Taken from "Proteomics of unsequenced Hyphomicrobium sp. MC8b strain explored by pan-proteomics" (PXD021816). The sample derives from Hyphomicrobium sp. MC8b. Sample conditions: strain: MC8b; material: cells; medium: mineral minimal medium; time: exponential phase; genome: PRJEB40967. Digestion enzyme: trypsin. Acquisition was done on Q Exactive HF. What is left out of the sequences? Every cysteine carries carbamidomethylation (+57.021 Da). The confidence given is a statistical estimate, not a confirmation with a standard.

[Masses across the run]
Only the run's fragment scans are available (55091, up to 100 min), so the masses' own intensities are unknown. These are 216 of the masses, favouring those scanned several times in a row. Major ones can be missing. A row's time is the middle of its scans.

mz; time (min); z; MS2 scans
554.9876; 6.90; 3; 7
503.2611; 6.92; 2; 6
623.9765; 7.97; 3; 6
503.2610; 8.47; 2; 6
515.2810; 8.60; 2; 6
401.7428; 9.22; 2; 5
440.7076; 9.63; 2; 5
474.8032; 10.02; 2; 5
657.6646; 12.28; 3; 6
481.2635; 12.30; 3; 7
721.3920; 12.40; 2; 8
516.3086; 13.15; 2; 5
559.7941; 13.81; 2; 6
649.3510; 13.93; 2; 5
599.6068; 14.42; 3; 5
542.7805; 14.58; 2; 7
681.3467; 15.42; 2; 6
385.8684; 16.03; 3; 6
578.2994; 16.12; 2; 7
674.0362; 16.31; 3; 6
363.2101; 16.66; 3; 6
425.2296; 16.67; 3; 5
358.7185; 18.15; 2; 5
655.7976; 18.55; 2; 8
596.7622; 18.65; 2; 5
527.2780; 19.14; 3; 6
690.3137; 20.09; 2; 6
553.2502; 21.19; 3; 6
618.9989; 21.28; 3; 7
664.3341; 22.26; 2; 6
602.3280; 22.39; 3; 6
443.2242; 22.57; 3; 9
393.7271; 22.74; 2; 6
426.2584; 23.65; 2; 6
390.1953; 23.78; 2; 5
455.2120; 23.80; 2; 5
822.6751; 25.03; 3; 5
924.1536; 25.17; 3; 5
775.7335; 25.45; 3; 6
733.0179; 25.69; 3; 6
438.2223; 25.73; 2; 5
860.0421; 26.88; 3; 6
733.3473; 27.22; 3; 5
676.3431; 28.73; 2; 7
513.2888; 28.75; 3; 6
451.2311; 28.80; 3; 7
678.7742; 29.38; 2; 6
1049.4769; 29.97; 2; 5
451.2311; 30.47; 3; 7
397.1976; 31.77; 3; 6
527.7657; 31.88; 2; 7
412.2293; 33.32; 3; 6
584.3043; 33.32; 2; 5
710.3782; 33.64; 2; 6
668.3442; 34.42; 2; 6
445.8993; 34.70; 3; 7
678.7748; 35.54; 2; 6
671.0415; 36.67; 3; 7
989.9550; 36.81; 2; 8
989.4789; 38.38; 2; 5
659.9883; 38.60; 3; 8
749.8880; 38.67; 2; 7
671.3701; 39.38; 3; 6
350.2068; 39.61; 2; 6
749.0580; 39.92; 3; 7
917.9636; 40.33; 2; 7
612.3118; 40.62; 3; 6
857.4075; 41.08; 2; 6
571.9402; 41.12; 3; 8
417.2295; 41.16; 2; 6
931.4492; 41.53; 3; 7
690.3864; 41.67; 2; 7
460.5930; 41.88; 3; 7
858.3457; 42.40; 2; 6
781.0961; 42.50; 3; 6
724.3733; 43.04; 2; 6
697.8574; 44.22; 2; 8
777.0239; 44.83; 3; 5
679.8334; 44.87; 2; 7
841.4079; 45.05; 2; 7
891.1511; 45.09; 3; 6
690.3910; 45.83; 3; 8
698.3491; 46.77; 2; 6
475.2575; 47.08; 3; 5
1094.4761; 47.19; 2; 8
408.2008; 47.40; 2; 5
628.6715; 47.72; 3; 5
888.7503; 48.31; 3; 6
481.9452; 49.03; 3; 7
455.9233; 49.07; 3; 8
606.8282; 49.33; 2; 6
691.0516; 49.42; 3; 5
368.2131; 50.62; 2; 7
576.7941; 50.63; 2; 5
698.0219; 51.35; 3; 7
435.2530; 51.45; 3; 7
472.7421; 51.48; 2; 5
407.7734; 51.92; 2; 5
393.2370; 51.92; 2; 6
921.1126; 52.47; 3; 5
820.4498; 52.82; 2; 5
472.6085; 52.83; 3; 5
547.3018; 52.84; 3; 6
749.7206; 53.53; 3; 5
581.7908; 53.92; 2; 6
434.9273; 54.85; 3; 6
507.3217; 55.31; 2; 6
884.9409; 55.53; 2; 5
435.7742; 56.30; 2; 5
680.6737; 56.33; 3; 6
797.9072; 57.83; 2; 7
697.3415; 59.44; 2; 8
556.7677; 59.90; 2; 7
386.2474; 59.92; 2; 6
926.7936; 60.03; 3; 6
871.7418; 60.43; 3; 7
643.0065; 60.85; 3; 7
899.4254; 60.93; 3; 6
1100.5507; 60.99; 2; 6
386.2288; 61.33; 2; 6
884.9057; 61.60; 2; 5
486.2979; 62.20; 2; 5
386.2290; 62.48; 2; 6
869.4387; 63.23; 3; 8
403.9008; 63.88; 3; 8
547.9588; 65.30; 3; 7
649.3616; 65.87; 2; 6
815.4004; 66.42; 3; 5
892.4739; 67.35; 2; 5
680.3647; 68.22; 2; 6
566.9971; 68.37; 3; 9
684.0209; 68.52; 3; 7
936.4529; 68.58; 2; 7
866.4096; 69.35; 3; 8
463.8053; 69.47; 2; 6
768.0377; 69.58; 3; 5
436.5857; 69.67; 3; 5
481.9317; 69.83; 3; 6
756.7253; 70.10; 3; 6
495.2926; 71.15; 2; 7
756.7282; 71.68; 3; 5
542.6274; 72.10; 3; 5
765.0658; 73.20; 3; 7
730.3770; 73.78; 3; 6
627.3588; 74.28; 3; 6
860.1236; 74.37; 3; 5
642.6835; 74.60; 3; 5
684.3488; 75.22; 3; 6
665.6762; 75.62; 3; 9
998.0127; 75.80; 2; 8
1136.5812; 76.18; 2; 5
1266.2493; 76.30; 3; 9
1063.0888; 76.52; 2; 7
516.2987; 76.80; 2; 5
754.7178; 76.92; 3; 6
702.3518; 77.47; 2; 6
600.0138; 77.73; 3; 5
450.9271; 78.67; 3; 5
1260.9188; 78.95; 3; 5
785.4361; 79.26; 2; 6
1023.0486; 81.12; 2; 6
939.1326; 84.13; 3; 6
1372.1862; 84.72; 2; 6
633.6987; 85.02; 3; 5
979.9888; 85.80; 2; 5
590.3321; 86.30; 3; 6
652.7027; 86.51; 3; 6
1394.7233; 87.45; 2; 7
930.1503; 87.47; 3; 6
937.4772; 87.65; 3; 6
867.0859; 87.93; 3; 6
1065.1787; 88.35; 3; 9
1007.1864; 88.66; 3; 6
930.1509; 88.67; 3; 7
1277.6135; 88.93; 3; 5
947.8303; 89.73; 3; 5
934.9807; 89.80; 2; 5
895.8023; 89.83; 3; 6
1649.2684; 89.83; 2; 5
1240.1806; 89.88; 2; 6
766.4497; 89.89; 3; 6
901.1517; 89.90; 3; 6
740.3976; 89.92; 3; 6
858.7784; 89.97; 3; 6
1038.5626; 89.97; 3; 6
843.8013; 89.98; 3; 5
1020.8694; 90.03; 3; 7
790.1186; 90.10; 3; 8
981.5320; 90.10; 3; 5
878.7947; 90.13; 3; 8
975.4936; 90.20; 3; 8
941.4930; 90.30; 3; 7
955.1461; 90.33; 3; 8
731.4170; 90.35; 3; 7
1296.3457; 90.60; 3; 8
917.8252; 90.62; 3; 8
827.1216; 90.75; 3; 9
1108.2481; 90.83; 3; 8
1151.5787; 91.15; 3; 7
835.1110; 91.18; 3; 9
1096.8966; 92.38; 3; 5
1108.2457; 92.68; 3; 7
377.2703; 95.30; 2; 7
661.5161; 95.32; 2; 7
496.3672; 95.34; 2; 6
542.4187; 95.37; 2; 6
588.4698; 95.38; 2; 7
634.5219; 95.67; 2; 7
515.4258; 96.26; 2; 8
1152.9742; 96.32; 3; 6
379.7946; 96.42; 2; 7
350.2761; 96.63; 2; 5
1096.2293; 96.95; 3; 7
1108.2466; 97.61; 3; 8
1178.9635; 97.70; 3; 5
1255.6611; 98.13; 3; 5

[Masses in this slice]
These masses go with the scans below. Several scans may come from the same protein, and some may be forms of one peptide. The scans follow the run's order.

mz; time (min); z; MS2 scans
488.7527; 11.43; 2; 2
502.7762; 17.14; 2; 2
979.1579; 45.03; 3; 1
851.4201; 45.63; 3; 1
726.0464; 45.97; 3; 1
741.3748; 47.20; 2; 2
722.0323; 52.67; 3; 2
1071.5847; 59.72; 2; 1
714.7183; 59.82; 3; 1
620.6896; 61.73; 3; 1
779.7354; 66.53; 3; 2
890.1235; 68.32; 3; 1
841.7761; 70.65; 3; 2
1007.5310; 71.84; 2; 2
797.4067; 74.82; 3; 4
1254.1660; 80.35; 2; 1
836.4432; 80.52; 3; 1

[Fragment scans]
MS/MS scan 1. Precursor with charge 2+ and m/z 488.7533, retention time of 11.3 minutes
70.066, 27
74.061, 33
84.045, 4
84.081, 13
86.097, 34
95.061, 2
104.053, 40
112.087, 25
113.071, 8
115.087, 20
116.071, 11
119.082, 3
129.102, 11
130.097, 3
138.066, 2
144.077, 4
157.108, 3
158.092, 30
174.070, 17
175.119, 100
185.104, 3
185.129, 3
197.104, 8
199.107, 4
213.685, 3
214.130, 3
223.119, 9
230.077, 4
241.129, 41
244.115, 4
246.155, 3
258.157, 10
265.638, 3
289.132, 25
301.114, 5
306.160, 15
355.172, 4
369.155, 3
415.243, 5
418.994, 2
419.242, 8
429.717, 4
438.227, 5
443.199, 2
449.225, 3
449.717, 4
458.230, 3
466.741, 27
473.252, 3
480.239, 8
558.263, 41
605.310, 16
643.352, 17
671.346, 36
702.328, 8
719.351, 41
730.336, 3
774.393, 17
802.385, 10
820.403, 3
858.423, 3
Matches:
1) TRNDALMR [99%]
Peak annotations: a1 = 74.06, immonium L/I = 86.10, immonium M = 104.05, immonium R-NH3 = 112.09, y1-H2O = 157.11, y1-NH3 = 158.09, y1 = 175.12, AL internal = 185.13, ND internal = 230.08, b2-NH3 = 241.13, b4²⁺ = 244.12, b2 = 258.16, y2-NH3 = 289.13, NDA internal = 301.11, y2 = 306.16, b3-NH3 = 355.17, y3 = 419.24, y7-NH3²⁺ = 429.72, y7²⁺ = 438.23, y4-NH3 = 473.25, precursor-NH3²⁺ = 480.24, b5 = 558.26, y5 = 605.31, a6 = 643.35, b6 = 671.35, y6-NH3 = 702.33, y6 = 719.35, a7 = 774.39, b7 = 802.39, y7-NH3 = 858.42

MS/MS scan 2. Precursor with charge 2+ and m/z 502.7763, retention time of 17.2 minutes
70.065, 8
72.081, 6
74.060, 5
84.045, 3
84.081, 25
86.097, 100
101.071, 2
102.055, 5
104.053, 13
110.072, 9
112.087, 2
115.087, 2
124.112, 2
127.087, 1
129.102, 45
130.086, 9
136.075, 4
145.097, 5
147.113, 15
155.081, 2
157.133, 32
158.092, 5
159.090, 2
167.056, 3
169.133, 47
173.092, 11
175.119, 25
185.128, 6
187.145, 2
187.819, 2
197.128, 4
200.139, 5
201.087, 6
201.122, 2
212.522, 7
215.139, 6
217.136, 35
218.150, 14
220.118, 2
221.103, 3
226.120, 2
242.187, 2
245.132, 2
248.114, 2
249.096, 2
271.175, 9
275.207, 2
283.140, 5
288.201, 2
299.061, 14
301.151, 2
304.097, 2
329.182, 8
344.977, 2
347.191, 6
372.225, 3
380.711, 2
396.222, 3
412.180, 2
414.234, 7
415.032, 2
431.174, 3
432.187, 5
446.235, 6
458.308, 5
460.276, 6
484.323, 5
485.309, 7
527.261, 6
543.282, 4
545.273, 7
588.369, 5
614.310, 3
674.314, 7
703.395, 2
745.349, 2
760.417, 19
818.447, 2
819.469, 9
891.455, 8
Matches:
1) IMGDKIEAK [99%]
Peak annotations: immonium E-H2O = 84.05, immonium K-NH3 = 84.08, immonium L/I = 86.10, immonium E = 102.06, immonium M = 104.05, y1-H2O = 129.10, y1-NH3 = 130.09, y1 = 147.11, y2-H2O = 200.14, y2-NH3 = 201.12, a2 = 217.14, y2 = 218.15, b2 = 245.13, GDK internal = 301.15, MGD internal = 304.10, y3-H2O = 329.18, y3 = 347.19, y7²⁺ = 380.71, GDKI internal = 414.23, MGDK internal = 432.19, y8²⁺ = 446.24, y4 = 460.28, b5-H2O = 527.26, b5 = 545.27, y5 = 588.37, y6 = 703.40, y7 = 760.42, y8 = 891.46

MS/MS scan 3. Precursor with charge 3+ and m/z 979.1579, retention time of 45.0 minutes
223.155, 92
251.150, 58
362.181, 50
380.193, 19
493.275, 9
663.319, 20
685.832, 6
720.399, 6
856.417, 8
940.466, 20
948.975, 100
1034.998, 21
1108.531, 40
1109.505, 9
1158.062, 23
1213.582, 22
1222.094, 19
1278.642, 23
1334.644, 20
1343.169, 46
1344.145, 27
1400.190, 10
Matches:
1) HIEIQVFGDGKGNAVHLGERDCSLQR [90%]
Peak annotations: a2 = 223.16, b2 = 251.15, b3-H2O = 362.18, b3 = 380.19, b4 = 493.28, y5 = 663.32, y11²⁺ = 685.83, b6 = 720.40, y15²⁺ = 856.42, y17-NH3²⁺ = 940.47, y17²⁺ = 948.98, y19²⁺ = 1035.00, y20²⁺ = 1108.53, y21²⁺ = 1158.06, y22-NH3²⁺ = 1213.58, y22²⁺ = 1222.09, y23²⁺ = 1278.64, y24-NH3²⁺ = 1334.64, y24²⁺ = 1343.17

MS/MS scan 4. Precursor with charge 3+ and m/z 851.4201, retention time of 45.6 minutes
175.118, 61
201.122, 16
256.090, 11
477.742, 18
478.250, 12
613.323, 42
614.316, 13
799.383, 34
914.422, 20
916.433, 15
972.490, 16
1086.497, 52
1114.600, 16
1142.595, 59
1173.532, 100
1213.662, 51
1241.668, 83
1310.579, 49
Matches:
1) ACRELGIATVAVHSTADADAMHVR selected as M+1 [90%]
Peak annotations: y1 = 175.12, TV internal = 201.12, b9-H2O²⁺ = 477.74, y5 = 613.32, y7 = 799.38, y8 = 914.42, b9 = 972.49, y10 = 1086.50, a11 = 1114.60, b11 = 1142.60, y11 = 1173.53, a12 = 1213.66, b12 = 1241.67, y12 = 1310.58

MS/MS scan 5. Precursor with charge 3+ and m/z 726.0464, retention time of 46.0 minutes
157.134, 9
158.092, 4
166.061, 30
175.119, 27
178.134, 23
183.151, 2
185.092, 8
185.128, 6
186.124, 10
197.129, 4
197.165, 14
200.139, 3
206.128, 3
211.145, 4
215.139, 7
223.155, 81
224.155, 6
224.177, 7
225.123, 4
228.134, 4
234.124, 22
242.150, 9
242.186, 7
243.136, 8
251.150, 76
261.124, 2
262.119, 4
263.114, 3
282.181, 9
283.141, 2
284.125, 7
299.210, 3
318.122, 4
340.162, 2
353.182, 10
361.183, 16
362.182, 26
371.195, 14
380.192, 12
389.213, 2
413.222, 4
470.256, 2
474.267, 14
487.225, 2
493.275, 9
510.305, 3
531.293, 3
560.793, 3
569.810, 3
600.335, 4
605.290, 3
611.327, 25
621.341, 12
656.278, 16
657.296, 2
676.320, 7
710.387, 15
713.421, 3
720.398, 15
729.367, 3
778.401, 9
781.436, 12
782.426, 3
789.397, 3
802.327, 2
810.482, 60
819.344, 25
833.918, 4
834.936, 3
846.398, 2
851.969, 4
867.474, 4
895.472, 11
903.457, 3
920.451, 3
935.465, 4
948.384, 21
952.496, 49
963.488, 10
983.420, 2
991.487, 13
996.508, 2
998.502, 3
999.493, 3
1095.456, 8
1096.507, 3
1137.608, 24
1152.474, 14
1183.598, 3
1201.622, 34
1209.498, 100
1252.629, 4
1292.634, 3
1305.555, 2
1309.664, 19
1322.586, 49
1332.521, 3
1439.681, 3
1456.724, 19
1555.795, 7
Compared with scan 3, this peptide measures about 759.33 Da lighter. Recurring here: scan 3's b2, b3, b4 and b6. Moved by the same mass, divided by the ion's charge: scan 3's y21²⁺ to 778.40 (y15²⁺ here), y24²⁺ to 963.49 (y18²⁺ here).
Matches:
1) HIEIQVFGDGKGNAVHLGER [99%]
Peak annotations: y1-NH3 = 158.09, y1 = 175.12, GK internal = 186.12, QV-CO internal = 200.14, IE-CO internal = 215.14, a2 = 223.16, IE-H2O internal = 225.12, QV internal = 228.13, IQ internal = 242.15, IE internal = 243.14, b2 = 251.15, EIQ-H2O internal = 353.18, y3 = 361.18, b3-H2O = 362.18, EIQ internal = 371.20, b3 = 380.19, EIQV internal = 470.26, y4 = 474.27, b4 = 493.28, y11-NH3²⁺ = 560.79, y5 = 611.33, b5 = 621.34, y6 = 710.39, b6 = 720.40, y15²⁺ = 778.40, y7 = 781.44, y16-NH3²⁺ = 833.92, b7 = 867.47, y8 = 895.47, y9-NH3 = 935.47, y9 = 952.50, y18²⁺ = 963.49, y11 = 1137.61, y12 = 1252.63, y13-NH3 = 1292.63, y13 = 1309.66, y14-NH3 = 1439.68, y14 = 1456.72, y15 = 1555.80

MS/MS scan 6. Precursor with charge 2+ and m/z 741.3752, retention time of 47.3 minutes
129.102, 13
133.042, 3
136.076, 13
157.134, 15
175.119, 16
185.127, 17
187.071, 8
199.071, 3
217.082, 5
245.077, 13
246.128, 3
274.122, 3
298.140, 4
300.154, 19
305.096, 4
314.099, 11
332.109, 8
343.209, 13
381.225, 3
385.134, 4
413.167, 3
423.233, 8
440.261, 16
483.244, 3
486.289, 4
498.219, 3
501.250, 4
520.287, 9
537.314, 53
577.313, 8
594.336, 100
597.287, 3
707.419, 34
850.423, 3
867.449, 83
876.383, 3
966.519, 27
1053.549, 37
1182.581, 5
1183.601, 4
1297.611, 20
Matches:
1) LADESVCIGPPPAR [99%]
Peak annotations: immonium C(cam) = 133.04, a2 = 157.13, y1 = 175.12, b2 = 185.13, AD internal = 187.07, ES-H2O internal = 199.07, ES internal = 217.08, DE internal = 245.08, CI-CO internal = 246.13, CI internal = 274.12, b3 = 300.15, DES-H2O internal = 314.10, DES internal = 332.11, y3 = 343.21, y4-NH3 = 423.23, y4 = 440.26, b5-H2O = 498.22, y5-NH3 = 520.29, y5 = 537.31, y6-NH3 = 577.31, y6 = 594.34, b6-H2O = 597.29, y7 = 707.42, y8-NH3 = 850.42, y8 = 867.45, y9 = 966.52, y10 = 1053.55, y11 = 1182.58, y12 = 1297.61

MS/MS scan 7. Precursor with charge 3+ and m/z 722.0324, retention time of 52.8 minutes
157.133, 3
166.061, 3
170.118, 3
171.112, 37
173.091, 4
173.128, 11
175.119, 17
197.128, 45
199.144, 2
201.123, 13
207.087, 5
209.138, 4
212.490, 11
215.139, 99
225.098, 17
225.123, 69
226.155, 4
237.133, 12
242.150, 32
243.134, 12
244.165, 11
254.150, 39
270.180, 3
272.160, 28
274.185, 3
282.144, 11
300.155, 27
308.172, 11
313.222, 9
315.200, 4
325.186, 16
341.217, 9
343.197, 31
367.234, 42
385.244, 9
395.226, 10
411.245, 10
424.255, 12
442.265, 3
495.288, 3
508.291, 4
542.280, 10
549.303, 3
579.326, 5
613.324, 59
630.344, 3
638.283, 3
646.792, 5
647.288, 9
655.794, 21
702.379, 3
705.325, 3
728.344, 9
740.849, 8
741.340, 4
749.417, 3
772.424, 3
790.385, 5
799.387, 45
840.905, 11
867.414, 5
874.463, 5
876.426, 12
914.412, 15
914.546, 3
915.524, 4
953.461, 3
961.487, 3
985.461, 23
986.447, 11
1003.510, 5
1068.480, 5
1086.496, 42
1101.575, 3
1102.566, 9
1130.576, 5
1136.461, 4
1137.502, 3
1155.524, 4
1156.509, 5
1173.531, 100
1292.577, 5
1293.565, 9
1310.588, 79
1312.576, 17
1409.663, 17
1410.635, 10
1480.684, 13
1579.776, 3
Matches:
1) ELGIATVAVHSTADADAMHVR [99%]
Peak annotations: LG internal = 171.11, AT internal = 173.09, TV-CO internal = 173.13, y1 = 175.12, TV internal = 201.12, HS-H2O internal = 207.09, VH-CO internal = 209.14, a2 = 215.14, HS internal = 225.10, b2-H2O = 225.12, VH internal = 237.13, GIA internal = 242.15, b2 = 243.13, VAV internal = 270.18, a3 = 272.16, y2 = 274.19, b3-H2O = 282.14, b3 = 300.16, AVH internal = 308.17, GIAT internal = 343.20, IATV internal = 385.24, b4-H2O = 395.23, y3 = 411.25, y4 = 542.28, y5 = 613.32, y12-H2O²⁺ = 646.79, y12-NH3²⁺ = 647.29, y12²⁺ = 655.79, y13²⁺ = 705.33, y6 = 728.34, y14²⁺ = 740.85, y15²⁺ = 790.39, y7 = 799.39, y16²⁺ = 840.91, y17-H2O²⁺ = 867.41, y17²⁺ = 876.43, y8 = 914.41, y19²⁺ = 961.49, y9 = 985.46, y10-H2O = 1068.48, y10 = 1086.50, y11-H2O = 1155.52, y11-NH3 = 1156.51, y11 = 1173.53, y12-H2O = 1292.58, y12-NH3 = 1293.57, y12 = 1310.59, y13 = 1409.66, y14 = 1480.68, y15 = 1579.78

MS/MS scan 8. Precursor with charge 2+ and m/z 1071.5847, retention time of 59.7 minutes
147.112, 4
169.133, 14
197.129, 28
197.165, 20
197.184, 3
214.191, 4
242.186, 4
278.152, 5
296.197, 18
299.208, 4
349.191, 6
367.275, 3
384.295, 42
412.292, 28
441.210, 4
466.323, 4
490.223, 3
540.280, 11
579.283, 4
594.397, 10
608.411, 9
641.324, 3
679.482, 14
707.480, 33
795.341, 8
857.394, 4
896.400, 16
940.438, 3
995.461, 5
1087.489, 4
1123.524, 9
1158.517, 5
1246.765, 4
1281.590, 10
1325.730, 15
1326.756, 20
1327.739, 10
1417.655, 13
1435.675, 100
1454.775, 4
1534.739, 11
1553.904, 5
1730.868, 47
Matches:
1) KLGIPVVPGSAGAVTSETEAMK [90%]
Peak annotations: y1 = 147.11, PV-CO internal = 169.13, PV internal = 197.13, a2 = 214.19, b2 = 242.19, y2 = 278.15, PVV internal = 296.20, b3 = 299.21, y3 = 349.19, a4 = 384.30, b4 = 412.29, PGSAGA internal = 441.21, y5 = 579.28, b6 = 608.41, a7 = 679.48, b7 = 707.48, y7 = 795.34, y8 = 896.40, y9 = 995.46, y11 = 1123.52, b14 = 1246.77, y13 = 1281.59, y15-H2O = 1417.66, y15 = 1435.68, y16 = 1534.74, y18 = 1730.87

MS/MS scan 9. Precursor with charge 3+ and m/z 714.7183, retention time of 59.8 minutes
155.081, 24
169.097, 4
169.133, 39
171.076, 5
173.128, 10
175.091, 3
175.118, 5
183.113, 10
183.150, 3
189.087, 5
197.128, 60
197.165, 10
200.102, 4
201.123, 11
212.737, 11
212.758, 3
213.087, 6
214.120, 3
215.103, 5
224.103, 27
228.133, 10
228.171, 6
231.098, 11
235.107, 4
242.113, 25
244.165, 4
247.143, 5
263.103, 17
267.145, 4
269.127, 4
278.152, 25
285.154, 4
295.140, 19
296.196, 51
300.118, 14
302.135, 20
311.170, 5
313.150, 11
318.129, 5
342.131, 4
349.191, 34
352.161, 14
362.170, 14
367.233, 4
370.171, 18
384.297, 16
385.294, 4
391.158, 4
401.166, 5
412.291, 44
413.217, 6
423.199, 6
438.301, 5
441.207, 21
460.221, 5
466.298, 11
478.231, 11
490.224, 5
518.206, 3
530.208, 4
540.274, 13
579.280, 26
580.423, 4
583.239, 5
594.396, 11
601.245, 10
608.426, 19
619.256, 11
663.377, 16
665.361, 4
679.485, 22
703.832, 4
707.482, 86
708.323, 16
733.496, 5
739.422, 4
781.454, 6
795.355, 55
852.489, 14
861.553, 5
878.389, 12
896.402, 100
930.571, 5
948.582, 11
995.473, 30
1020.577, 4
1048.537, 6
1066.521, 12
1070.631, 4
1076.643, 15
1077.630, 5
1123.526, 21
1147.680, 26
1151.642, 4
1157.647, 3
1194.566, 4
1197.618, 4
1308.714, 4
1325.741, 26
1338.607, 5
Same neutral mass as scan 8, at another charge and at about the same time. Shared peaks include that scan's b7, y2, y3, y5, y7, y8, y9 and y11.
Matches:
1) KLGIPVVPGSAGAVTSETEAMK [99%]
Peak annotations: PG internal = 155.08, PV-CO internal = 169.13, TS-H2O internal = 171.08, VT-CO internal = 173.13, VT-H2O internal = 183.11, TS internal = 189.09, PV internal = 197.13, AGA internal = 200.10, VT internal = 201.12, ET-H2O internal = 213.09, PGS-H2O internal = 224.10, GAV internal = 228.13, ET internal = 231.10, PGS internal = 242.11, y2 = 278.15, b6-NH3²⁺ = 296.20, TSE-H2O internal = 300.12, TEA internal = 302.14, PGSA internal = 313.15, TSE internal = 318.13, y3 = 349.19, GIPV internal = 367.23, PGSAG internal = 370.17, a4 = 384.30, b4 = 412.29, PGSAGA internal = 441.21, y4-H2O = 460.22, y4 = 478.23, y5 = 579.28, a7 = 679.49, b7 = 707.48, y6 = 708.32, y7 = 795.36, b9 = 861.55, y8-H2O = 878.39, y8 = 896.40, b10-H2O = 930.57, b10 = 948.58, y9 = 995.47, b12 = 1076.64, y11 = 1123.53, b13 = 1147.68, y12 = 1194.57, y14 = 1338.61

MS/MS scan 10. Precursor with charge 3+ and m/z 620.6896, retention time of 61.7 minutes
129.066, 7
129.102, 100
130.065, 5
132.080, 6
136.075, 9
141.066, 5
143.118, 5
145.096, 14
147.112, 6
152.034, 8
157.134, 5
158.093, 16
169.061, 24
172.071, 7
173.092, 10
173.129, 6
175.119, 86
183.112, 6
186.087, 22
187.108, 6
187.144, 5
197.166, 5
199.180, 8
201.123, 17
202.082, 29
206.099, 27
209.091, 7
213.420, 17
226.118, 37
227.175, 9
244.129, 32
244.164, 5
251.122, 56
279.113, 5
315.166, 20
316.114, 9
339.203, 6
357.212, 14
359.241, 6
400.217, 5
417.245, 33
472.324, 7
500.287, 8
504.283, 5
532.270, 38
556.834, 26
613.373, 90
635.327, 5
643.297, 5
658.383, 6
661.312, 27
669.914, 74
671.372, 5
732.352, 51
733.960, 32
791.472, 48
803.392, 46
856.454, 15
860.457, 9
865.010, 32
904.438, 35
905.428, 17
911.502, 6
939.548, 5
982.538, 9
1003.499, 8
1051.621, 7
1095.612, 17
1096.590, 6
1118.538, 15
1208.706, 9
Matches:
1) MFDKILIANRGEIALR [99%]
Peak annotations: y1-NH3 = 158.09, y1 = 175.12, a2 = 251.12, b2 = 279.11, DKI internal = 357.21, y3 = 359.24, y4 = 472.32, y9²⁺ = 500.29, FDKI internal = 504.28, y10²⁺ = 556.83, y11²⁺ = 613.37, b5 = 635.33, y6 = 658.38, y12²⁺ = 669.91, y13²⁺ = 733.96, y14²⁺ = 791.47, y15²⁺ = 865.01, y8-NH3 = 911.50, y9-NH3 = 982.54, y11-NH3 = 1208.71
Likely co-fragmented peptide: GQSNLLKDVTAAEDLER/3 at m/z 620.32, with b2 = 186.09, y3 = 417.25, y4 = 532.27, y5 = 661.31, y6 = 732.35, y7 = 803.39, b8 = 856.45, y8 = 904.44, y9 = 1003.50, y10 = 1118.54

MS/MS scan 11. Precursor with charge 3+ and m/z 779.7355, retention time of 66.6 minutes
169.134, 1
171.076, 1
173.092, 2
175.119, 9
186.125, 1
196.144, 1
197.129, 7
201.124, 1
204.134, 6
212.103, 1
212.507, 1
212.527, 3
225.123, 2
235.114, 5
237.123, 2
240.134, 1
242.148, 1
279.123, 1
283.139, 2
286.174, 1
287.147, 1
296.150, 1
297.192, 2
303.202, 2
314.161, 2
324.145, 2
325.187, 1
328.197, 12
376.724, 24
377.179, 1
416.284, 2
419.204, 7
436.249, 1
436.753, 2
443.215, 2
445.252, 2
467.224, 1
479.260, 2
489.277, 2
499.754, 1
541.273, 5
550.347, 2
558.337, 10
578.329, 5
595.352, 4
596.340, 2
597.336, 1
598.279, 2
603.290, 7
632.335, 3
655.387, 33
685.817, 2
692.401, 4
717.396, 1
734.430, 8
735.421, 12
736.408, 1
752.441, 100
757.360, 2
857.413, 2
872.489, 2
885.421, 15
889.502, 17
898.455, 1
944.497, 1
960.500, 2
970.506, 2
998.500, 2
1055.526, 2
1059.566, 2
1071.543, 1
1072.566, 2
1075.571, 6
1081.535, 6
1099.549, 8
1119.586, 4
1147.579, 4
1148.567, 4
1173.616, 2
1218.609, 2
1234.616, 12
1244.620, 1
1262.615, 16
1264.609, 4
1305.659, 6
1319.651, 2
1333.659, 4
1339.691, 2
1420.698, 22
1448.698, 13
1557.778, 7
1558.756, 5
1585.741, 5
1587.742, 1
Matches:
1) DFRPSPGQITYWHPPGGLGVR [99%]
Peak annotations: y1 = 175.12, PGG internal = 212.10, QI internal = 242.15, PGQ internal = 283.14, WH-CO internal = 296.15, WH internal = 324.15, PGGL internal = 325.19, y7²⁺ = 328.20, y8²⁺ = 376.72, b3 = 419.20, b8²⁺ = 443.22, y9²⁺ = 445.25, PSPGQ internal = 467.22, PPGGLG internal = 479.26, b9²⁺ = 499.75, b10-H2O²⁺ = 541.27, y6 = 558.34, b5 = 603.29, y7 = 655.39, y8-NH3 = 735.42, y8 = 752.44, b7 = 757.36, b8 = 885.42, y9 = 889.50, a9 = 970.51, b9 = 998.50, y10 = 1075.57, b10-H2O = 1081.54, b10 = 1099.55, a11 = 1234.62, b11-H2O = 1244.62, b11 = 1262.62, y12 = 1339.69, a12 = 1420.70, b12 = 1448.70, b13 = 1585.74

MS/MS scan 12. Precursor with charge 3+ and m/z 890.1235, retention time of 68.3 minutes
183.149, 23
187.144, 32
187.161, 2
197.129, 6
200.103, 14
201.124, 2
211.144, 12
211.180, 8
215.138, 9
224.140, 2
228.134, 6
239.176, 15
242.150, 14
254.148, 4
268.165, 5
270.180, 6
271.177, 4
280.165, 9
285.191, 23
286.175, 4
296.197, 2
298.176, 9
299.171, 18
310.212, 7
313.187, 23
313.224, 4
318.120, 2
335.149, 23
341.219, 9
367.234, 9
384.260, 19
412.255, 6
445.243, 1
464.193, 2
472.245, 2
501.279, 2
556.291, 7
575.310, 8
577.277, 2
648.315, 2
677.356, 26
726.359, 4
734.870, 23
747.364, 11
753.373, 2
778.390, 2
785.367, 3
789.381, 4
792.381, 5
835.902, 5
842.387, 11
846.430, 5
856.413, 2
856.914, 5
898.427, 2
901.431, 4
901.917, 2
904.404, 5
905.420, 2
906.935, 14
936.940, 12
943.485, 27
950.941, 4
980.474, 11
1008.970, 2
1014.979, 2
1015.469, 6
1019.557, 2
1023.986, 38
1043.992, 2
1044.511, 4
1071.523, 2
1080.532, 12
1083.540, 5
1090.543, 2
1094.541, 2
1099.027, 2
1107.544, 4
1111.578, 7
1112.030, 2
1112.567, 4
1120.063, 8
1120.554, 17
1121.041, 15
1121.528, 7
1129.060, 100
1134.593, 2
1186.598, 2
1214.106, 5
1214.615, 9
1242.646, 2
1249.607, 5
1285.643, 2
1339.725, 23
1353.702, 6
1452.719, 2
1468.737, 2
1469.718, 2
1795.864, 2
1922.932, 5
Matches:
1) VAAGLPLSFTQDDIELK[Formyl]GHAIECR [75%]
Peak annotations: LP-CO internal = 183.15, AAG internal = 200.10, LS internal = 201.12, LP internal = 211.14, b3-H2O = 224.14, b3 = 242.15, GLP internal = 268.17, LK[Formyl] internal = 270.18, a4 = 271.18, PLS-H2O internal = 280.17, PLS internal = 298.18, b4 = 299.17, AAGL internal = 313.19, y2-NH3 = 318.12, y2 = 335.15, a5 = 384.26, b5 = 412.26, PLSF internal = 445.24, y3 = 464.19, y9²⁺ = 556.29, y4 = 577.28, y5 = 648.32, y11²⁺ = 677.36, y12-NH3²⁺ = 726.36, y12²⁺ = 734.87, y6 = 785.37, y13²⁺ = 792.38, y7 = 842.39, y14²⁺ = 856.41, y15-NH3²⁺ = 898.43, y15²⁺ = 906.94, y16²⁺ = 980.47, y17-H2O²⁺ = 1014.98, y17-NH3²⁺ = 1015.47, y17²⁺ = 1023.99, y18-H2O²⁺ = 1071.52, y18²⁺ = 1080.53, y9-NH3 = 1094.54, y9 = 1111.58, y19-H2O²⁺ = 1120.06, y19-NH3²⁺ = 1120.55, y19²⁺ = 1129.06, y21²⁺ = 1214.11, y21²⁺ iso1 = 1214.62, y22²⁺ = 1249.61, y11 = 1353.70, y12 = 1468.74

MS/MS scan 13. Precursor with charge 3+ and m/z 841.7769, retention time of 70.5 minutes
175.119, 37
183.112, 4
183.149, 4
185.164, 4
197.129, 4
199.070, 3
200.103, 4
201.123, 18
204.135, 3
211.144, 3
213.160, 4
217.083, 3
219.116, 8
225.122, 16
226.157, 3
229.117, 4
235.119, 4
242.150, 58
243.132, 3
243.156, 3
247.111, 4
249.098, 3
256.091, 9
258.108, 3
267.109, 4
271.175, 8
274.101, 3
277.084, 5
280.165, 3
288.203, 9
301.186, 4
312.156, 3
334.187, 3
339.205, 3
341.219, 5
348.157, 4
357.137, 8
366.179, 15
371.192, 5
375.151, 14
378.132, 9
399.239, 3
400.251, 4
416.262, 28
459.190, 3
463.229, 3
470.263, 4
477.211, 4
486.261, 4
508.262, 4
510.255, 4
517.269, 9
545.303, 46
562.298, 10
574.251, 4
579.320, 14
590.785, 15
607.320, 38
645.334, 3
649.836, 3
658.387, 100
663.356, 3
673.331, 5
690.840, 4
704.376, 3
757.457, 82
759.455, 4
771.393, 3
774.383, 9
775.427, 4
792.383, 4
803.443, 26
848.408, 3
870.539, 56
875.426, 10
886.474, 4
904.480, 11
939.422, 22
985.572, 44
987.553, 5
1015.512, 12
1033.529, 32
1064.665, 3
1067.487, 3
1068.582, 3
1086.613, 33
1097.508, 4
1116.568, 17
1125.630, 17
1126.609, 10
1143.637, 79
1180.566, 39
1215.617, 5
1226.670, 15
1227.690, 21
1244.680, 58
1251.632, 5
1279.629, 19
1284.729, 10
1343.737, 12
Matches:
1) LQVEHPVTEM[Oxidation]VTGTDLVLEQIR [99%]
Peak annotations: y1 = 175.12, VT-H2O internal = 183.11, LV-CO internal = 185.16, PV internal = 197.13, TD-H2O internal = 199.07, VT internal = 201.12, LV internal = 213.16, TD internal = 217.08, M[Oxidation]V-CO internal = 219.12, b2-NH3 = 225.12, VE internal = 229.12, HP internal = 235.12, b2 = 242.15, LE internal = 243.13, M[Oxidation]V internal = 247.11, EH-H2O internal = 249.10, GTD-H2O internal = 256.09, EQ internal = 258.11, EH internal = 267.11, y2-NH3 = 271.18, GTD internal = 274.10, EM[Oxidation] internal = 277.08, y2 = 288.20, HPV internal = 334.19, b3 = 341.22, M[Oxidation]VT internal = 348.16, VEH internal = 366.18, LEQ internal = 371.19, TGTD internal = 375.15, TEM[Oxidation] internal = 378.13, y3-NH3 = 399.24, y3 = 416.26, VEHP internal = 463.23, b4 = 470.26, b9-H2O²⁺ = 508.26, b9²⁺ = 517.27, y4 = 545.30, PVTEM[Oxidation] internal = 574.25, a5 = 579.32, b10²⁺ = 590.79, b5 = 607.32, y5 = 658.39, b12²⁺ = 690.84, b6 = 704.38, y6 = 757.46, b7 = 803.44, y7 = 870.54, b16-NH3²⁺ = 875.43, b8-H2O = 886.47, b8 = 904.48, y8 = 985.57, b9-H2O = 1015.51, b9 = 1033.53, y9 = 1086.61, b10-CH4SO = 1116.57, y10-H2O = 1125.63, y10-NH3 = 1126.61, y10 = 1143.64, b10 = 1180.57, y11-H2O = 1226.67, y11 = 1244.68, a11 = 1251.63, b11 = 1279.63

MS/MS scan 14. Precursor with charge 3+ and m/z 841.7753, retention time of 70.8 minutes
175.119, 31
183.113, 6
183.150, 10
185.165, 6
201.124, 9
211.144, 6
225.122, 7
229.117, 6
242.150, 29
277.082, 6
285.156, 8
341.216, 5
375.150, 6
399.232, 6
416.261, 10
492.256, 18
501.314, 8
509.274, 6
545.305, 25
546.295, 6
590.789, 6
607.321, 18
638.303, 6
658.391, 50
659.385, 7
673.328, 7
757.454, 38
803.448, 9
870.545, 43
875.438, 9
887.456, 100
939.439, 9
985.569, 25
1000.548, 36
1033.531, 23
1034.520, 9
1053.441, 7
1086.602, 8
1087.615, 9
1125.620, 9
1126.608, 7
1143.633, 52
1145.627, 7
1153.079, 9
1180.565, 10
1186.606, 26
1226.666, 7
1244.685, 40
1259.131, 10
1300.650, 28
The same precursor as scan 13 and at about the same time. Shared peaks include scan 13's y4, y5, y6, y7, y8, y9, y10 and y11.
Matches:
1) LQVEHPVTEM[Oxidation]VTGTDLVLEQIR [99%]
Peak annotations: y1 = 175.12, VT-H2O internal = 183.11, VT internal = 201.12, b2-NH3 = 225.12, VE internal = 229.12, b2 = 242.15, b3 = 341.22, TGTD internal = 375.15, y3-NH3 = 399.23, y3 = 416.26, y4 = 545.31, b10²⁺ = 590.79, b5 = 607.32, y5 = 658.39, y6 = 757.45, b7 = 803.45, y7 = 870.55, b8-NH3 = 887.46, y8 = 985.57, b9 = 1033.53, y9 = 1086.60, y9 iso1 = 1087.62, y10-H2O = 1125.62, y10-NH3 = 1126.61, y10 = 1143.63, b10 = 1180.57, y11-H2O = 1226.67, y11 = 1244.69

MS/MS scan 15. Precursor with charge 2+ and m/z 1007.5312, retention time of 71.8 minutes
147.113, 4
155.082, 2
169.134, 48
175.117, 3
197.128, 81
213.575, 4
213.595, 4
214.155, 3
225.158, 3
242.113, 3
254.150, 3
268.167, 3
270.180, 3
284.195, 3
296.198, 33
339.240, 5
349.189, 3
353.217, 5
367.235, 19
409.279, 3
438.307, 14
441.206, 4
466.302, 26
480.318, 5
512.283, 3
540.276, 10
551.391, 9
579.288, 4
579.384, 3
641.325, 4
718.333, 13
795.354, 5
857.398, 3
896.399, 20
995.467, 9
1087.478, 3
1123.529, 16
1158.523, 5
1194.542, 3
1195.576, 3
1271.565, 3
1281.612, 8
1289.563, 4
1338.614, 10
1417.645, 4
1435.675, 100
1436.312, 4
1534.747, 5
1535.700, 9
Relative to scan 9, this peptide measures about 128.09 Da lighter. Shared peaks include that scan's y3, y5, y7, y8, y9, y11 and y14. Moved by the same mass: scan 9's b7 to 579.38 (b6 here).
Matches:
1) LGIPVVPGSAGAVTSETEAMK [99%]
Peak annotations: y1 = 147.11, PGS internal = 242.11, VPG internal = 254.15, GIP internal = 268.17, b3 = 284.20, PVV internal = 296.20, y3 = 349.19, VVPG internal = 353.22, GIPV internal = 367.24, IPVV internal = 409.28, PGSAGA internal = 441.21, b5 = 480.32, a6 = 551.39, y5 = 579.29, b6 = 579.38, y15²⁺ = 718.33, y7 = 795.35, y8 = 896.40, y9 = 995.47, y11 = 1123.53, y13 = 1281.61, y14 = 1338.61, y15-H2O = 1417.65, y15 = 1435.68, y16 = 1534.75

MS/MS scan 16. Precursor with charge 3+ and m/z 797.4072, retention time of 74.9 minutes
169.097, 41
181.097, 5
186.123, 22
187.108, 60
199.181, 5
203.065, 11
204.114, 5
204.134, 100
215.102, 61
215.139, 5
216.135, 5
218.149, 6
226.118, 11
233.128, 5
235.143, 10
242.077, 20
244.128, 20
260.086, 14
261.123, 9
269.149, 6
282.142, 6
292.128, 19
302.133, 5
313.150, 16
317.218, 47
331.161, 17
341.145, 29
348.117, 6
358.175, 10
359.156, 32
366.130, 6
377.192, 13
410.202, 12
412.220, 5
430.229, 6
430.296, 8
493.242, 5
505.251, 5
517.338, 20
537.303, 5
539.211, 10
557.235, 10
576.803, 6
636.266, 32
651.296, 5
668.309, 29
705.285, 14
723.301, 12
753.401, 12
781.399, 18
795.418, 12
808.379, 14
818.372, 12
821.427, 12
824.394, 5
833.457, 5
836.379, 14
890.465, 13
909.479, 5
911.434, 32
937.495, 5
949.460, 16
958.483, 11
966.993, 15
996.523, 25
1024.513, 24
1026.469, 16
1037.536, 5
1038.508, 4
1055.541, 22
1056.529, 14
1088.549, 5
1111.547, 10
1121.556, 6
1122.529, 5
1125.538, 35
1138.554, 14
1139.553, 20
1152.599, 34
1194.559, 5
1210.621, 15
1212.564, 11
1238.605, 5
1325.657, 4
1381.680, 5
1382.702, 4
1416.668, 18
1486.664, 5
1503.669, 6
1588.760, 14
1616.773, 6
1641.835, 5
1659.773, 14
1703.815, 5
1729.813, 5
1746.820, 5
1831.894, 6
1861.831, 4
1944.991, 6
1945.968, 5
Matches:
1) VDSGVYQGYRIPPYYDSLIGK [99%]
Peak annotations: y2-H2O = 186.12, a2 = 187.11, y2 = 204.13, b2 = 215.10, SGV-H2O internal = 226.12, DSG-H2O internal = 242.08, SGV internal = 244.13, DSG internal = 260.09, b3 = 302.13, y3 = 317.22, a4 = 331.16, b4-H2O = 341.15, YDS-H2O internal = 348.12, PPY internal = 358.18, b4 = 359.16, YDS internal = 366.13, GYR internal = 377.19, y4 = 430.30, QGYR internal = 505.25, y5 = 517.34, PYYD internal = 539.21, y10²⁺ = 576.80, PPYYD internal = 636.27, PPYYDS internal = 723.30, y7 = 795.42, y14²⁺ = 821.43, y8 = 958.48, y16²⁺ = 966.99, y9-H2O = 1037.54, y9-NH3 = 1038.51, y9 = 1055.54, y19²⁺ = 1088.55, b10 = 1125.54, y10 = 1152.60, a11 = 1210.62, b11 = 1238.61, y14 = 1641.84

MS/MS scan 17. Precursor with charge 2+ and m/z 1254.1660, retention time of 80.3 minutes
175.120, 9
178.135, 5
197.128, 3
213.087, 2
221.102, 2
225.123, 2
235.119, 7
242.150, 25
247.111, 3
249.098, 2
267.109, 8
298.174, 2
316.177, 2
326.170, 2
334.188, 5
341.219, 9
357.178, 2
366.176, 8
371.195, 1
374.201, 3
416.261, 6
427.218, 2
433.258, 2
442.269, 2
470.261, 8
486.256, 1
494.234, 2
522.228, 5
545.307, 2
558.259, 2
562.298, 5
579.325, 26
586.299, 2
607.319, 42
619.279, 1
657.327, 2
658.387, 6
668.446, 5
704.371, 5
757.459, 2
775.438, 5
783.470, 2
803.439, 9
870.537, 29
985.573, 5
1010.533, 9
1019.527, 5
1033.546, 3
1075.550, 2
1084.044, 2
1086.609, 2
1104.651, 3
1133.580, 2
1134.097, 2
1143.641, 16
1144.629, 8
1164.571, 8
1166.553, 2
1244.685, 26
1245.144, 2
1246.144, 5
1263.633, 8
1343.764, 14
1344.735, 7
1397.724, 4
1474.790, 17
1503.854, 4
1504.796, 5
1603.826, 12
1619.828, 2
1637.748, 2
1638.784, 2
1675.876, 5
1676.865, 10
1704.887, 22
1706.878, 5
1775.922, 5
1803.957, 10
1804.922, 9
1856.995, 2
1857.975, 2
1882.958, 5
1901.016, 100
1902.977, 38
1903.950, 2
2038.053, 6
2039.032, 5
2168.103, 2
Compared with scan 14, the neutral mass is about 15.99 Da lighter. Shared peaks include scan 14's y4, y5, y6, y7, y8, y9, y10 and y11. Shifted by that mass: that scan's b10 to 1164.57.
Matches:
1) LQVEHPVTEMVTGTDLVLEQIR [99%]
Peak annotations: y1 = 175.12, PV internal = 197.13, b2-NH3 = 225.12, HP internal = 235.12, b2 = 242.15, EH-H2O internal = 249.10, EH internal = 267.11, PVT internal = 298.17, HPV internal = 334.19, b3 = 341.22, QVE internal = 357.18, VEH internal = 366.18, LEQ internal = 371.20, y3 = 416.26, PVTE internal = 427.22, a4 = 442.27, b4 = 470.26, QVEH internal = 494.23, y4 = 545.31, PVTEM internal = 558.26, a5 = 579.33, b5 = 607.32, PVTEMV internal = 657.33, y5 = 658.39, b6 = 704.37, y6 = 757.46, b7 = 803.44, y7 = 870.54, y8 = 985.57, y18-H2O²⁺ = 1010.53, y18²⁺ = 1019.53, b9 = 1033.55, y19-NH3²⁺ = 1075.55, y19²⁺ = 1084.04, y9 = 1086.61, y20²⁺ = 1133.58, y10 = 1143.64, b10 = 1164.57, y11 = 1244.69, precursor-H2O²⁺ = 1245.14, b11 = 1263.63, y12 = 1343.76, y13 = 1474.79, y14 = 1603.83, y15 = 1704.89, y16 = 1803.96, y17-H2O = 1882.96, y17 = 1901.02, y18 = 2038.05
Likely co-fragmented peptide: VM[Oxidation]VGESLVGDGNEVAHIDLIIGPR/2 at m/z 1253.65, with b2 = 247.11, b6 = 619.28, y6 = 668.45, y7 = 783.47, y10 = 1104.65, y16 = 1675.88

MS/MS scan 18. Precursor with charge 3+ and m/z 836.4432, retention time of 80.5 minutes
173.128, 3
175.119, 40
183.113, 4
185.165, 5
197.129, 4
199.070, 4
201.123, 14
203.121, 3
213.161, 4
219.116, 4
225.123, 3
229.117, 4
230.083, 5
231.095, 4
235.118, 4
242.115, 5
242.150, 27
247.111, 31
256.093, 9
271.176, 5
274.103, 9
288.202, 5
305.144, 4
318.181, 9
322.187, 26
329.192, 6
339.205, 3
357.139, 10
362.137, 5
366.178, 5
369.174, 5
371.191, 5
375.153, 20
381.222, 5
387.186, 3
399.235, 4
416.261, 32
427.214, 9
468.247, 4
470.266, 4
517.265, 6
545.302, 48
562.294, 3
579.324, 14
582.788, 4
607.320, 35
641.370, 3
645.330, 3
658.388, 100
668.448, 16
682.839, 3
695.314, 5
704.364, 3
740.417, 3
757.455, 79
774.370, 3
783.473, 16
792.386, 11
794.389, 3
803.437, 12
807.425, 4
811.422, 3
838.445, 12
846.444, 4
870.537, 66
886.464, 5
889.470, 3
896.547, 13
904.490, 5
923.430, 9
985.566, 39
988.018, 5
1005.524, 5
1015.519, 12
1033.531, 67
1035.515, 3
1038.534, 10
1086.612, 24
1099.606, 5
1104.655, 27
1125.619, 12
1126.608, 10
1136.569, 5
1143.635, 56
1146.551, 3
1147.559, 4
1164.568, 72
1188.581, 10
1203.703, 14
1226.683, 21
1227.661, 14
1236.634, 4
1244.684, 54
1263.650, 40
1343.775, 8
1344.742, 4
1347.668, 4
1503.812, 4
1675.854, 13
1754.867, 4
The same neutral mass as scan 17, at another charge and at about the same time. Shared peaks include that scan's y4, y5, y6, y7, y8, y9, y10 and y11.
Matches:
1) LQVEHPVTEMVTGTDLVLEQIR [99%]
Peak annotations: VT-CO internal = 173.13, y1 = 175.12, VT-H2O internal = 183.11, LV-CO internal = 185.17, PV internal = 197.13, VT internal = 201.12, LV internal = 213.16, b2-NH3 = 225.12, VE internal = 229.12, TE internal = 231.10, HP internal = 235.12, b2 = 242.15, GTD-H2O internal = 256.09, y2-NH3 = 271.18, GTD internal = 274.10, y2 = 288.20, TEM internal = 362.14, VEH internal = 366.18, LEQ internal = 371.19, TGTD internal = 375.15, GTDL internal = 387.19, y3-NH3 = 399.24, y3 = 416.26, b4 = 470.27, b9²⁺ = 517.27, y4 = 545.30, a5 = 579.32, b10²⁺ = 582.79, b5 = 607.32, y5 = 658.39, b12²⁺ = 682.84, b6 = 704.36, y6 = 757.46, b7 = 803.44, y7 = 870.54, b8 = 904.49, y8 = 985.57, b9-H2O = 1015.52, b9 = 1033.53, y9 = 1086.61, y10-H2O = 1125.62, y10-NH3 = 1126.61, a10 = 1136.57, y10 = 1143.64, b10-H2O = 1146.55, b10-H2O iso1 = 1147.56, b10 = 1164.57, y11-H2O = 1226.68, y11-NH3 = 1227.66, y11 = 1244.68, b11 = 1263.65, b12-NH3 = 1347.67
Likely co-fragmented peptide: VM[Oxidation]VGESLVGDGNEVAHIDLIIGPR/3 at m/z 836.10, with b2 = 247.11, y3 = 329.19, y6 = 668.45, y7 = 783.47, y10 = 1104.66

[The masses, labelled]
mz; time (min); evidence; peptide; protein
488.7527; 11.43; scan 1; TRNDALMR; Biotin carboxylase (A0A1I7NJH5)
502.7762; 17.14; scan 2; IMGDKIEAK; Biotin carboxylase (A0A1I7NJH5)
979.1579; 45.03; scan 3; HIEIQVFGDGKGNAVHLGERDCSLQR; a variant or close relative of Biotin carboxylase (A0A1I7NJH5)
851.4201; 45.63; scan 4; ACRELGIATVAVHSTADADAMHVR selected as M+1; Biotin carboxylase (A0A1I7NJH5)
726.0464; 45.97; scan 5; HIEIQVFGDGKGNAVHLGER; a variant or close relative of Biotin carboxylase (A0A1I7NJH5)
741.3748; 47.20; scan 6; LADESVCIGPPPAR; a variant or close relative of Biotin carboxylase (A0A1I7NJH5)
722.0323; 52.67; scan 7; ELGIATVAVHSTADADAMHVR; Biotin carboxylase (A0A1I7NJH5)
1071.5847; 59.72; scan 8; KLGIPVVPGSAGAVTSETEAMK; Biotin carboxylase (A0A1I7NJH5)
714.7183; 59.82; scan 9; KLGIPVVPGSAGAVTSETEAMK; Biotin carboxylase (A0A1I7NJH5)
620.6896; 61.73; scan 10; MFDKILIANRGEIALR; Biotin carboxylase (A0A1I7NJH5)
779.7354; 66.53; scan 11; DFRPSPGQITYWHPPGGLGVR; Biotin carboxylase (A0A1I7NJH5)
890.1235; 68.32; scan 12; VAAGLPLSFTQDDIELK[Formyl]GHAIECR (uncertain); Biotin carboxylase (A0A1I7NJH5), if the peptide is right
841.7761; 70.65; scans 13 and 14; LQVEHPVTEM[Oxidation]VTGTDLVLEQIR; Biotin carboxylase (A0A1I7NJH5)
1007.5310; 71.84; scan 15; LGIPVVPGSAGAVTSETEAMK; Biotin carboxylase (A0A1I7NJH5)
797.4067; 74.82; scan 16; VDSGVYQGYRIPPYYDSLIGK; a variant or close relative of Biotin carboxylase (A0A1I7NJH5)
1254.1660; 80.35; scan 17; LQVEHPVTEMVTGTDLVLEQIR; Biotin carboxylase (A0A1I7NJH5)
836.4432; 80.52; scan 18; LQVEHPVTEMVTGTDLVLEQIR; Biotin carboxylase (A0A1I7NJH5)

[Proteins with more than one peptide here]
- Scans 1, 2, 3, 4, 5, 6, 7, 8, 9, 10, 11, 13, 14, 15, 16, 17 and 18: 13 peptides of Biotin carboxylase (SAMN04488557_2432, A0A1I7NJH5, Hyphomicrobium facile) or of its close relatives. Scan 12 may belong here too.